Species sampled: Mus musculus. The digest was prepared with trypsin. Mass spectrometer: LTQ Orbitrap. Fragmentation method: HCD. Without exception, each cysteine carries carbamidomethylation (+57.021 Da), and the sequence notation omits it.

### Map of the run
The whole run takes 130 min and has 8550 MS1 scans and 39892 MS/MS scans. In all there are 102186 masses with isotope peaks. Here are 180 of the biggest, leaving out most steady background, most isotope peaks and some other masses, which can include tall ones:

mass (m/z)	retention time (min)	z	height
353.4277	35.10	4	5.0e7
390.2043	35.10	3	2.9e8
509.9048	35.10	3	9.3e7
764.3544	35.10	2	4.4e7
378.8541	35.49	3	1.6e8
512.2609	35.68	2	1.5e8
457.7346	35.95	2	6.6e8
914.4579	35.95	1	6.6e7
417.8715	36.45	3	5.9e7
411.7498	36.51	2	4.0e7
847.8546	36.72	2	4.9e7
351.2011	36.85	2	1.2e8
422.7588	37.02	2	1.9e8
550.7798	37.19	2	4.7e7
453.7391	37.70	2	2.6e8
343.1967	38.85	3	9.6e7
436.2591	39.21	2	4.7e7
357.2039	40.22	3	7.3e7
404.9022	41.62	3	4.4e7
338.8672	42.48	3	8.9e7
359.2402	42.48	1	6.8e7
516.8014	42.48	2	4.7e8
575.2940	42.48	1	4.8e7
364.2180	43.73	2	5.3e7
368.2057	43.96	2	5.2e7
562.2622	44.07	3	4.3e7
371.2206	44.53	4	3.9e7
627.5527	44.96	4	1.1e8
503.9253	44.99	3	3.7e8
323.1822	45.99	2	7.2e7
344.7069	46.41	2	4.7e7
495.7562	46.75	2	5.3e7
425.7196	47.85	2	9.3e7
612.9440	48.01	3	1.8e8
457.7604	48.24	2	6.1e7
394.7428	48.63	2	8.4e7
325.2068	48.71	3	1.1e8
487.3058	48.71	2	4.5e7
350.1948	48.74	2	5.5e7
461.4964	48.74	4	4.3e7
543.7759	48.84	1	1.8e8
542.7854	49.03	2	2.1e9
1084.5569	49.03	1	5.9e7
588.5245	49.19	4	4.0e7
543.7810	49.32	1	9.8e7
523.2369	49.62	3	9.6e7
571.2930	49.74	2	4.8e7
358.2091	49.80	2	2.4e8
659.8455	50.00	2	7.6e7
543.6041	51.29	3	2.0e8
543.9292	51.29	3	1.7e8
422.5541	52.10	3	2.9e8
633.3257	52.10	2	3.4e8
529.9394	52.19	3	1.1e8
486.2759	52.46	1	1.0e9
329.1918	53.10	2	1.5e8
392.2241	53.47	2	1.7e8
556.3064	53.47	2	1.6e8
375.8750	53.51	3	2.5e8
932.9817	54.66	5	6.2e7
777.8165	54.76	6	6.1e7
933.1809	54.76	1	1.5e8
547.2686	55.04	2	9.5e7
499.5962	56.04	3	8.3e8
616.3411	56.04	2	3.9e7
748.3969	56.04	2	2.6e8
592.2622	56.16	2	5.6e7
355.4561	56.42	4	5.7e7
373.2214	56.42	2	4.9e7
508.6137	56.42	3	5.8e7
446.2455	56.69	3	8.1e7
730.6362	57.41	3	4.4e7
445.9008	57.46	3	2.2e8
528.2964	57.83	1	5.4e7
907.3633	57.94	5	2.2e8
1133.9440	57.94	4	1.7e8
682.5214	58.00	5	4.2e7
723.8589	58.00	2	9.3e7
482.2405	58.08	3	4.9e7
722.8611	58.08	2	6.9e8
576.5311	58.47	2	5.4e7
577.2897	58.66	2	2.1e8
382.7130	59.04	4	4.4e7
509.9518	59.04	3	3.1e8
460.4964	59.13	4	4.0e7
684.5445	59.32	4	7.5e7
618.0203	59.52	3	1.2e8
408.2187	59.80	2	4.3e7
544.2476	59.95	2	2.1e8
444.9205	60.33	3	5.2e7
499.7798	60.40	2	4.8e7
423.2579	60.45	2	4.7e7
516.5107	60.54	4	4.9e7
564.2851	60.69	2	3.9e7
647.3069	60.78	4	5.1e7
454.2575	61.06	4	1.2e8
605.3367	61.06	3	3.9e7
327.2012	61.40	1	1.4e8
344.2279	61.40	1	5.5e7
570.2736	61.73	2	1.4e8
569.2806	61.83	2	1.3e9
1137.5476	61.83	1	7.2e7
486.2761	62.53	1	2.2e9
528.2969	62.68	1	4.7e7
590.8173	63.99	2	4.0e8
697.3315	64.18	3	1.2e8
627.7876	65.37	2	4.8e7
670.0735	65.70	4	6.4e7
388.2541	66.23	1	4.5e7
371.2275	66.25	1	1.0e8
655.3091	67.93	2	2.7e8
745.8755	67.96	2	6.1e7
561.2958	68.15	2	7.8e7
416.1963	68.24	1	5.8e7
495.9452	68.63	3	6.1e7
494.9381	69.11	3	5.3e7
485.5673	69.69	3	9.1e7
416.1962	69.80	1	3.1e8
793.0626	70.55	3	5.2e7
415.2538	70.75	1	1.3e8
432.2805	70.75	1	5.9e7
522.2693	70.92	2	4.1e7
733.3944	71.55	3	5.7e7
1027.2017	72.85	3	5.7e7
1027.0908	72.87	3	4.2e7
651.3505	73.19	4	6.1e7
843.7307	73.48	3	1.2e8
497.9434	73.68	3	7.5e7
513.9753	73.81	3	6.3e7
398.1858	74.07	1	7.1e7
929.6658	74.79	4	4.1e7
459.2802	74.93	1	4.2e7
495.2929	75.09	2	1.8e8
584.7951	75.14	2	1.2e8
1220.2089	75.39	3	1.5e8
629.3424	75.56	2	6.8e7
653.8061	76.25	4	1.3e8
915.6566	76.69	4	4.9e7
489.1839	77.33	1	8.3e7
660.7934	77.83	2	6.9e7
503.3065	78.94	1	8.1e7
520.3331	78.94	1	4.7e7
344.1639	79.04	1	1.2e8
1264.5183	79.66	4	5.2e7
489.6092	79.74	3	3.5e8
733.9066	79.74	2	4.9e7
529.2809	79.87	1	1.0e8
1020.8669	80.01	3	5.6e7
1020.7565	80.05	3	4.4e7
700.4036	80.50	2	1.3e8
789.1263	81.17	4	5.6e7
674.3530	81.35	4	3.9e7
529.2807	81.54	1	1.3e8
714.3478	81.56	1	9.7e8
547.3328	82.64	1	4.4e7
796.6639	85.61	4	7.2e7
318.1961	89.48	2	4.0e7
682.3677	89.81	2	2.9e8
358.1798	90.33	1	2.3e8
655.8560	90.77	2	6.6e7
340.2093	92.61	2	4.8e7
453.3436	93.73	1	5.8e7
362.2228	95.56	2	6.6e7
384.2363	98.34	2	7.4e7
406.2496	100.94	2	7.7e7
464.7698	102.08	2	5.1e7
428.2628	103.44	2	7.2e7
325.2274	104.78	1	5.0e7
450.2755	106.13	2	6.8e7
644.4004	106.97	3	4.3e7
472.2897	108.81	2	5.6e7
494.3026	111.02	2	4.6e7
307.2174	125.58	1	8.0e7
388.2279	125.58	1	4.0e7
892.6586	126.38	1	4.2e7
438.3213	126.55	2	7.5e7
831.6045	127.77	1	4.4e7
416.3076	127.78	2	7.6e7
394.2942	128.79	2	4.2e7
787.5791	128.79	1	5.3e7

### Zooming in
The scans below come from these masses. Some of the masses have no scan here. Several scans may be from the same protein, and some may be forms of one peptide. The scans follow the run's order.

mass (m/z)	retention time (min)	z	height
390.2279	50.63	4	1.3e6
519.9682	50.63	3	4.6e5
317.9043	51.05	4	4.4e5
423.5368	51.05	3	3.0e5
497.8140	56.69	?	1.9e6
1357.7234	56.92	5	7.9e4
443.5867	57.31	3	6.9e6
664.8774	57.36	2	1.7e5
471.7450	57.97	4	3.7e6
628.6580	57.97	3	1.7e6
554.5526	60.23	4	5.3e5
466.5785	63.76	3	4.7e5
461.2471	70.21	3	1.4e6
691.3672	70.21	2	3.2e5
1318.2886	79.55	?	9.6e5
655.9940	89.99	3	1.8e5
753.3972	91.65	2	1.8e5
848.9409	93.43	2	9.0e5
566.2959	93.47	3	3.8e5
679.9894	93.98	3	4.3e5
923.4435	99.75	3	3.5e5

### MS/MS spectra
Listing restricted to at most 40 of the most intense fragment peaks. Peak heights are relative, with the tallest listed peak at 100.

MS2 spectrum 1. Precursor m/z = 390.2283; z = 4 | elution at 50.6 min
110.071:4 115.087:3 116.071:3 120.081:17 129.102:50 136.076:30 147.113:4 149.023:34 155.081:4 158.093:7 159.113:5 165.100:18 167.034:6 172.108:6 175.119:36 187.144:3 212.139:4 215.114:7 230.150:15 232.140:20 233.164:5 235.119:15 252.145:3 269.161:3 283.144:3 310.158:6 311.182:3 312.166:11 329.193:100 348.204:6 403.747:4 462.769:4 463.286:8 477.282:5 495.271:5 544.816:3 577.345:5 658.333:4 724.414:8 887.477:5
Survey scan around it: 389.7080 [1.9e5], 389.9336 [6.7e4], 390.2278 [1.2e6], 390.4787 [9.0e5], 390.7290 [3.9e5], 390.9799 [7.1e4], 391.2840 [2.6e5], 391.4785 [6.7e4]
Candidates, best first:
1. TKTKPHLFYIPGR (0.98)
Fragment assignments: 175.119 y1; 232.140 y2; 329.193 y3; 165.100 y3^2; 230.150 b2; 403.747 b7^2; 477.282 b8^2; 158.093 y1-17; 215.114 y2-17; 311.182 y3-18; 312.166 y3-17; 212.139 b2-18; 155.081 internal PG; 235.119 internal PH; 348.204 internal PHL; 495.271 internal PHLF; 658.333 internal PHLFY; 110.071 imm H; 120.081 imm F; 136.076 imm Y

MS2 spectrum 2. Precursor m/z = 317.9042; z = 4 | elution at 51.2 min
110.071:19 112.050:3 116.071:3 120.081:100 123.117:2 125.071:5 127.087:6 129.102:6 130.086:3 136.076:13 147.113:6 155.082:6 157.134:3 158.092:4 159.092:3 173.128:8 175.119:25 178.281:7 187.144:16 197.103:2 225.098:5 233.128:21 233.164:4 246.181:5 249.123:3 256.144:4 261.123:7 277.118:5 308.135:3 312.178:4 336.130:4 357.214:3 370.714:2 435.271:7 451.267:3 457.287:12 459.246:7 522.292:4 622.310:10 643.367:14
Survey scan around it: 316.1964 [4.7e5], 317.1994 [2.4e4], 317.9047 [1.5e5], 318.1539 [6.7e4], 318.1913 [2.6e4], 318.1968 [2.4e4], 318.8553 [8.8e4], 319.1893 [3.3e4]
Candidates, best first:
1. FFQSHYFHR (0.98)
Fragment assignments: 175.119 y1; 312.178 y2; 459.246 y3; 622.310 y4; 158.092 y1-17; 197.103 internal SH-28; 225.098 internal SH; 110.071 imm H; 120.081 imm F; 136.076 imm Y

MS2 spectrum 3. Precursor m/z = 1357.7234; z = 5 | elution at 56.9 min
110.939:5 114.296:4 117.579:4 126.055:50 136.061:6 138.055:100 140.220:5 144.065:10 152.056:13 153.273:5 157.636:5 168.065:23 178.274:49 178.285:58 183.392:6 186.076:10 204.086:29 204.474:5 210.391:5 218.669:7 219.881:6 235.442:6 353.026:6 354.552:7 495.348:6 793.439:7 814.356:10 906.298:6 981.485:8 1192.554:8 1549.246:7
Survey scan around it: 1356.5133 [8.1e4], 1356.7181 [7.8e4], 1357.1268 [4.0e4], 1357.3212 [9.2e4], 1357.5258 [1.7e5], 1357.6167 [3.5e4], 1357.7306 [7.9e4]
Candidates, best first: unassigned

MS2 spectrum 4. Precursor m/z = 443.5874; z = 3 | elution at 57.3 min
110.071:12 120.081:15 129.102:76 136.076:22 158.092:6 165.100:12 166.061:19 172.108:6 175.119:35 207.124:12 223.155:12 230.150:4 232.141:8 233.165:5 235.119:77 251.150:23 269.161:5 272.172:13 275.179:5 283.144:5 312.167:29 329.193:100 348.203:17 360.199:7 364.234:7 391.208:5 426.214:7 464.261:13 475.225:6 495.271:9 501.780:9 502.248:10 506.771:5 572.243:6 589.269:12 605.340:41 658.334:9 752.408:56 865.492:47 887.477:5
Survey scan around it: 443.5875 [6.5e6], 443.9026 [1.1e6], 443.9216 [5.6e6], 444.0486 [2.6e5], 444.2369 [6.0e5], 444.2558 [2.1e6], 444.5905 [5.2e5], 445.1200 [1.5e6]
Relative to scan 1, this peptide measures about 229.14 Da lighter. Shared peaks include that scan's b2, y1, y2, y3 and y3^2.
Candidates, best first:
1. TKPHLFYIPGR (0.98)
Fragment assignments: 175.119 y1; 232.141 y2; 329.193 y3; 165.100 y3^2; 605.340 y5; 752.408 y6; 865.492 y7; 501.780 y8^2; 230.150 b2; 464.261 b4; 887.477 b7; 158.092 y1-17; 312.167 y3-17; 207.124 internal PH-28; 235.119 internal PH; 348.203 internal PHL; 495.271 internal PHLF; 658.334 internal PHLFY; 110.071 imm H; 120.081 imm F; 136.076 imm Y
Probable second peptide in the scan: IHLYTLNDNAR, 3+, precursor 443.90. Ions: 251.150 b2; 360.199 y3; 364.234 b3; 475.225 y4; 589.269 y5

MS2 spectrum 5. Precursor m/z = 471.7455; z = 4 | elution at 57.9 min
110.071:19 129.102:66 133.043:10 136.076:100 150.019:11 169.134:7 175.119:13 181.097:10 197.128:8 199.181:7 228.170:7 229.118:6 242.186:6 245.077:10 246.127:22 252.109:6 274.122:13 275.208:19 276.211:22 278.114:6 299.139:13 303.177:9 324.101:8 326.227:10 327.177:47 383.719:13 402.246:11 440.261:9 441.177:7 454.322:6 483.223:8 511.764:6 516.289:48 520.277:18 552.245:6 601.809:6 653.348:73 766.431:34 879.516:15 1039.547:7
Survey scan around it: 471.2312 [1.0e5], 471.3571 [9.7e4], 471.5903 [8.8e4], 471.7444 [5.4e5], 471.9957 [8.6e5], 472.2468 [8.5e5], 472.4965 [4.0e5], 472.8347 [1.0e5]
Candidates, best first:
1. IKYYNYCLIHNVQR (0.99)
Fragment assignments: 175.119 y1; 303.177 y2; 402.246 y3; 516.289 y4; 653.348 y5; 327.177 y5^2; 766.431 y6; 383.719 y6^2; 879.516 y7; 440.261 y7^2; 1039.547 y8; 520.277 y8^2; 601.809 y9^2; 242.186 b2; 511.764 y8-17^2; 246.127 internal CL-28; 252.109 internal HN; 274.122 internal CL; 278.114 internal YN; 324.101 internal YC; 441.177 internal YYN; 110.071 imm H; 133.043 imm C(cam); 136.076 imm Y

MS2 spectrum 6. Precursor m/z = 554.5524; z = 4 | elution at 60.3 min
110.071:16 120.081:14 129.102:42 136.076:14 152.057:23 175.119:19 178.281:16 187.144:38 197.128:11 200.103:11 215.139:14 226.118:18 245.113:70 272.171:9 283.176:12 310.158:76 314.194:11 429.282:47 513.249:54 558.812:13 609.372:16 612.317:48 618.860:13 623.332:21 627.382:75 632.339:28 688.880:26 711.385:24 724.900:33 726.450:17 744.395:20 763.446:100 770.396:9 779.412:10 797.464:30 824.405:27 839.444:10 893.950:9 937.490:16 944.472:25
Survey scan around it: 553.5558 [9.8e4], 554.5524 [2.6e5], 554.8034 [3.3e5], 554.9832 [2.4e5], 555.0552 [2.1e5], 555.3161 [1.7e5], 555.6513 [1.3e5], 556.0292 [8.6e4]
Candidates, best first:
1. SAK(+226.08)VVQIEENKPYSLKR (0.35)
Fragment assignments: 175.119 y1; 763.446 y6; 632.339 y10^2; 688.880 y11^2; 513.249 b3; 612.317 b4; 711.385 b5; 839.444 b6; 558.812 y9-18^2; 623.332 y10-18^2; 744.395 y12-17^2; 136.076 imm Y

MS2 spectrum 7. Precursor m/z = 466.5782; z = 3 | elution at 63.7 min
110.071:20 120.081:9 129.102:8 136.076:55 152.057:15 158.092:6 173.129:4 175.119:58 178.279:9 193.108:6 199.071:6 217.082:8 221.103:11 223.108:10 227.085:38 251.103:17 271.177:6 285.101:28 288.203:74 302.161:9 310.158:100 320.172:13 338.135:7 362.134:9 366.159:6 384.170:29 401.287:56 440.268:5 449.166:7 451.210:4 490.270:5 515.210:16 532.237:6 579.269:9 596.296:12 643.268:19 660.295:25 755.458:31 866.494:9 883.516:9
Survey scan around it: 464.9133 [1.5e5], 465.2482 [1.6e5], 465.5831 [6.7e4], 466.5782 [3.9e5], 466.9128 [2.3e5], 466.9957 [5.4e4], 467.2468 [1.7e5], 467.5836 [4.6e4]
Candidates, best first:
1. HM(+15.99)VMQK(+226.08)LLR (0.90)
Fragment assignments: 175.119 y1; 288.203 y2; 401.287 y3; 755.458 y4; 883.516 y5; 285.101 b2; 384.170 b3; 515.210 b4; 643.268 b5; 158.092 y1-17; 271.177 y2-17; 866.494 y5-17; 221.103 b2-64; 320.172 b3-64; 366.159 b3-18; 451.210 b4-64; 579.269 b5-64; 110.071 imm H

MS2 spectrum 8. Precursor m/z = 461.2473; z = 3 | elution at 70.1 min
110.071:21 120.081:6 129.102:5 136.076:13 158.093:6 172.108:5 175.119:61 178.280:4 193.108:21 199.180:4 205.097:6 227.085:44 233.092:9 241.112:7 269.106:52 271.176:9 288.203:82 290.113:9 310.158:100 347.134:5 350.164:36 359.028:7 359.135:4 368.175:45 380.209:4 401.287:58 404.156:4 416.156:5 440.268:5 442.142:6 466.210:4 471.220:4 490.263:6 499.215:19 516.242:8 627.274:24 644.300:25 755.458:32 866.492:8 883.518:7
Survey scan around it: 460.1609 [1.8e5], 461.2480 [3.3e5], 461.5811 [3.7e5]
Compared with scan 7, the neutral mass is about 15.99 Da lighter. Shared peaks include that scan's y1, y2, y3, y4 and y5. Shifted by that mass: that scan's b2 to 269.106, b3 to 368.175, b4 to 499.215, b5 to 627.274.
Candidates, best first:
1. HMVMQK(+226.08)LLR (0.90)
Fragment assignments: 175.119 y1; 288.203 y2; 401.287 y3; 755.458 y4; 883.518 y5; 269.106 b2; 368.175 b3; 499.215 b4; 627.274 b5; 158.093 y1-17; 271.176 y2-17; 866.492 y5-17; 350.164 b3-18; 241.112 a2; 471.220 a4; 110.071 imm H

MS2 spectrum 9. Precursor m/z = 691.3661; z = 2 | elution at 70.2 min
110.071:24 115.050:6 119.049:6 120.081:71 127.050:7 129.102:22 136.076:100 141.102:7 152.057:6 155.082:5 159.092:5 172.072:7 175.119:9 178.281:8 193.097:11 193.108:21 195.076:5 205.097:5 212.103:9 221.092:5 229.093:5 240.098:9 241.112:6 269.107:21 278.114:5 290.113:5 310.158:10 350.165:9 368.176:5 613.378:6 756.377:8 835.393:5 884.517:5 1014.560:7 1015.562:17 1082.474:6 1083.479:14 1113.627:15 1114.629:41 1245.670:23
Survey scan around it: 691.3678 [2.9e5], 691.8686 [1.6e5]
Candidates, best first:
1. HMVMQK(+226.08)LLR (0.40)
Fragment assignments: 175.119 y1; 1014.560 y6; 1113.627 y7; 269.107 b2; 368.176 b3; 350.165 b3-18; 241.112 a2; 110.071 imm H

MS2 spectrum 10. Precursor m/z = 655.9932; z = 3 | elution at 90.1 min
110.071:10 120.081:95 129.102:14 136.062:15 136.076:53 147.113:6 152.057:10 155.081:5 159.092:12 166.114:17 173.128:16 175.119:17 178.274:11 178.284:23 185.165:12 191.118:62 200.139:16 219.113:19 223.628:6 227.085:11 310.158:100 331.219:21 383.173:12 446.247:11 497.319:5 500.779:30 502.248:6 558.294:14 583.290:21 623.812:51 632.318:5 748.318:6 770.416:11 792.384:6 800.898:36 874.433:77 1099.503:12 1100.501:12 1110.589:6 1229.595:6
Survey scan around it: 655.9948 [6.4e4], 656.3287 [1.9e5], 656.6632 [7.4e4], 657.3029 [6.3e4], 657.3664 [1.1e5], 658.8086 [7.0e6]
Candidates, best first:
1. AFFK(+226.08)MDNVLIDDRR (0.90)
Fragment assignments: 175.119 y1; 331.219 y2; 166.114 y2^2; 446.247 y3; 223.628 y3^2; 500.779 y8^2; 558.294 y9^2; 623.812 y10^2; 800.898 y11^2; 874.433 y12^2; 583.290 y12^3; 632.318 y13^3; 219.113 b2; 770.416 y6-17; 1229.595 y10-17; 792.384 y11-17^2; 191.118 a2; 502.248 internal FK(+226.08); 748.318 internal FK(+226.08)MD; 120.081 imm F

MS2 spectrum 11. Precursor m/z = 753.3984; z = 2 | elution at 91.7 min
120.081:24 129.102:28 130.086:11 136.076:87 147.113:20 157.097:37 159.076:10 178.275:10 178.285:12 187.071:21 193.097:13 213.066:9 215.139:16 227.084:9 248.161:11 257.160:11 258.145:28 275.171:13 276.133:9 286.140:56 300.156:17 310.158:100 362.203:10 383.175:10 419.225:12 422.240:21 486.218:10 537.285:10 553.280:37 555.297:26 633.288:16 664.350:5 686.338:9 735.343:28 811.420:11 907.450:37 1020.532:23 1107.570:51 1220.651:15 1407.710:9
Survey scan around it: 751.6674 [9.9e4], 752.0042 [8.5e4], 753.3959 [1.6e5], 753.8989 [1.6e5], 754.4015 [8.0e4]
Candidates, best first:
1. VGELSLK(+226.08)MFQK (0.90)
Fragment assignments: 147.113 y1; 275.171 y2; 422.240 y3; 553.280 y4; 907.450 y5; 1020.532 y6; 1107.570 y7; 1220.651 y8; 157.097 b2; 286.140 b3; 130.086 y1-17; 257.160 y2-18; 129.102 a2; 258.145 a3; 159.076 internal GE-28; 187.071 internal GE; 276.133 internal FQ; 300.156 internal GEL; 486.218 internal K(+226.08)M; 537.285 internal SLK(+226.08)-18; 555.297 internal SLK(+226.08); 633.288 internal K(+226.08)MF; 686.338 internal SLK(+226.08)M; 120.081 imm F

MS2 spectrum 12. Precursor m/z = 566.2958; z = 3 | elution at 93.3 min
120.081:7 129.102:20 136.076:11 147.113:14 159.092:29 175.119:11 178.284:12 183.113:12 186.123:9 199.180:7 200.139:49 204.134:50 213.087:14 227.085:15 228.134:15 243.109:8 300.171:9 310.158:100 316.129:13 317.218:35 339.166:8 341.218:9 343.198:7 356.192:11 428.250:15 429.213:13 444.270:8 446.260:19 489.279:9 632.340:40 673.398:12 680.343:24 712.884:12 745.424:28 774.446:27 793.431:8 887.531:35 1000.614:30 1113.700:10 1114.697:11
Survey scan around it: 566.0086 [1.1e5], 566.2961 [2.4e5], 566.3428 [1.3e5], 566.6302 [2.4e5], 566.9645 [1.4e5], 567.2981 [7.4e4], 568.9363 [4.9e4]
Candidates, best first:
1. ASNPDLK(+226.08)LWEIGK (0.90)
Fragment assignments: 147.113 y1; 204.134 y2; 317.218 y3; 446.260 y4; 632.340 y5; 745.424 y6; 712.884 y10^2; 129.102 y1-18; 186.123 y2-18; 428.250 y4-18; 429.213 internal LWE; 680.343 internal PDLK(+226.08); 793.431 internal PDLK(+226.08)L; 159.092 imm W

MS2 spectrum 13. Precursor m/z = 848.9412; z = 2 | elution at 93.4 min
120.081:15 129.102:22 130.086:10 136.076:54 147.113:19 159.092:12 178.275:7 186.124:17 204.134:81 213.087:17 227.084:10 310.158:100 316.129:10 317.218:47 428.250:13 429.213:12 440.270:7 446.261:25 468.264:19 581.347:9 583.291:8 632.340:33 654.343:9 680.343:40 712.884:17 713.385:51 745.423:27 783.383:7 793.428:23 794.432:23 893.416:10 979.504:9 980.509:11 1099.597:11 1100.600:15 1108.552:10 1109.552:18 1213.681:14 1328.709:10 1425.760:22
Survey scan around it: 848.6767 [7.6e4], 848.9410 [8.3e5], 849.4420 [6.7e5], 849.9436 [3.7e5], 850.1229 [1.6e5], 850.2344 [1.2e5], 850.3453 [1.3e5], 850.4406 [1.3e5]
The same neutral mass as scan 12, in a different charge state and at about the same time. Recurring here: that scan's y1, y2, y3, y4, y5, y6 and y10^2.
Candidates, best first:
1. ASNPDLK(+226.08)LWEIGK (0.90)
Fragment assignments: 147.113 y1; 204.134 y2; 317.218 y3; 446.261 y4; 632.340 y5; 745.423 y6; 1099.597 y7; 712.884 y10^2; 129.102 y1-18; 130.086 y1-17; 186.124 y2-18; 428.250 y4-18; 429.213 internal LWE; 581.347 internal LK(+226.08)L; 583.291 internal DLK(+226.08); 654.343 internal K(+226.08)LW; 680.343 internal PDLK(+226.08); 783.383 internal K(+226.08)LWE; 793.428 internal PDLK(+226.08)L; 979.504 internal PDLK(+226.08)LW; 159.092 imm W; 794.432 internal PDLK(+226.08)L M+1; 1100.600 y7 M+1

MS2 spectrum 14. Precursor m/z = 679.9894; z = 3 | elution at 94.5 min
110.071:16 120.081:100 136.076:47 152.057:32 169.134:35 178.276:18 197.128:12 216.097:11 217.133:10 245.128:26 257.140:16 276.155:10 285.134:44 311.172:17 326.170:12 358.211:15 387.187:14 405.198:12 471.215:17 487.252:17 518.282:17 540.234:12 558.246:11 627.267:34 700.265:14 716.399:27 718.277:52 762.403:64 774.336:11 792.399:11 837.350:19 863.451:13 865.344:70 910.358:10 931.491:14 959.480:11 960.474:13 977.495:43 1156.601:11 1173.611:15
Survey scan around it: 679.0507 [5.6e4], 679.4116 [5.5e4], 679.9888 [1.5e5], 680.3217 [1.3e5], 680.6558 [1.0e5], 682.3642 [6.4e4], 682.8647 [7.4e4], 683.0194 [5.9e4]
Candidates, best first:
1. HFWSCFPVNTPFLEEK (0.99)
Fragment assignments: 276.155 y2; 405.198 y3; 518.282 y4; 762.403 y6; 863.451 y7; 977.495 y8; 1173.611 y10; 285.134 b2; 471.215 b3; 558.246 b4; 718.277 b5; 865.344 b6; 387.187 y3-18; 959.480 y8-18; 960.474 y8-17; 540.234 b4-18; 700.265 b5-18; 257.140 a2; 837.350 a6; 169.134 internal PV-28; 197.128 internal PV; 216.097 internal NT; 217.133 internal FP-28; 245.128 internal FP; 311.172 internal PVN; 358.211 internal PFL; 487.252 internal PFLE; 110.071 imm H; 120.081 imm F

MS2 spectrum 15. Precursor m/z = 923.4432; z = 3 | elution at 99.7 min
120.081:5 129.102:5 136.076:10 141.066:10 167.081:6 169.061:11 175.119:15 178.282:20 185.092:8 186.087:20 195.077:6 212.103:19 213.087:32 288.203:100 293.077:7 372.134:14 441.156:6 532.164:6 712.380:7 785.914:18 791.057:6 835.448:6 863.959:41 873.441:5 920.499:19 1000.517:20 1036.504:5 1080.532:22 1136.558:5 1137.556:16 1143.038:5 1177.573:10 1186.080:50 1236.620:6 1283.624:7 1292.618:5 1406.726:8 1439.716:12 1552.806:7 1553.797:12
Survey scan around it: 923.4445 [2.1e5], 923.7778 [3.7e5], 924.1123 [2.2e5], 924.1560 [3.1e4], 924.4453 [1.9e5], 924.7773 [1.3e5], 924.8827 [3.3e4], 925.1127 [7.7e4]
Candidates, best first:
1. ANPDPNCCLGVFGLSLYTTERDLR (0.99)
Fragment assignments: 175.119 y1; 288.203 y2; 712.380 y12^2; 785.914 y13^2; 835.448 y14^2; 863.959 y15^2; 920.499 y16^2; 1000.517 y17^2; 1080.532 y18^2; 1137.556 y19^2; 1186.080 y20^2; 186.087 b2; 873.441 y7-17; 1036.504 y8-17; 1236.620 y10-17; 1406.726 y12-17; 1552.806 y13-18; 1553.797 y13-17; 1177.573 y20-17^2; 169.061 b2-17; 185.092 internal PD-28; 212.103 internal NP; 213.087 internal PD; 372.134 internal PNC; 532.164 internal PNCC; 120.081 imm F; 136.076 imm Y

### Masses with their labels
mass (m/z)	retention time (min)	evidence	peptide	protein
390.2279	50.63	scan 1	TKTKPHLFYIPGR	Pnn
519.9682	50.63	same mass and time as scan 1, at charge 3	TKTKPHLFYIPGR	Pnn
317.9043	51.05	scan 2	FFQSHYFHR	Gtf2h1
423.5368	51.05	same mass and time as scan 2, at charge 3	FFQSHYFHR	Gtf2h1
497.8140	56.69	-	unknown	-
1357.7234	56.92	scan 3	unknown	-
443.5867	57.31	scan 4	TKPHLFYIPGR	Pnn
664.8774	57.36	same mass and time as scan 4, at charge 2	TKPHLFYIPGR	Pnn
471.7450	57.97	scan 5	IKYYNYCLIHNVQR	Ppil4
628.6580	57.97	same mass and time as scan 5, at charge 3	IKYYNYCLIHNVQR	Ppil4
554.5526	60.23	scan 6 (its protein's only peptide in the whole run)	SAK(+226.08)VVQIEENKPYSLKR (only a guess)	Zfp292, if the peptide is right (rests on one peptide)
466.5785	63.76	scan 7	HM(+15.99)VMQK(+226.08)LLR	Puf60
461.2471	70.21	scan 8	HMVMQK(+226.08)LLR	Puf60
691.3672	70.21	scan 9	HMVMQK(+226.08)LLR (only a guess)	Puf60, if the peptide is right
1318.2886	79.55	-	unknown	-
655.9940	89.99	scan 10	AFFK(+226.08)MDNVLIDDRR	Ppil4
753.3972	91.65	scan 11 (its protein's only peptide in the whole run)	VGELSLK(+226.08)MFQK	Dync2i1 (rests on one peptide)
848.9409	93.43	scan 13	ASNPDLK(+226.08)LWEIGK	Smarce1
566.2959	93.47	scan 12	ASNPDLK(+226.08)LWEIGK	Smarce1
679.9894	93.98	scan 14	HFWSCFPVNTPFLEEK	Gtf2h1
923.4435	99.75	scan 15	ANPDPNCCLGVFGLSLYTTERDLR	Tra2b

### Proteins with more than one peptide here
- Scans 1 and 4: 2 peptides of Pinin (Pnn, O35691). These scans cover residues 234-246 of its 725 residues.
- Scans 2 and 14: 2 peptides of General transcription factor IIH subunit 1 (Gtf2h1, Q9DBA9). These scans cover residues 223-231 and 473-488 of its 547 residues.
- Scans 5 and 10: 2 peptides of Peptidyl-prolyl cis-trans isomerase-like 4 (Ppil4, Q9CXG3). These scans cover residues 34-47 and 297-310 of its 492 residues.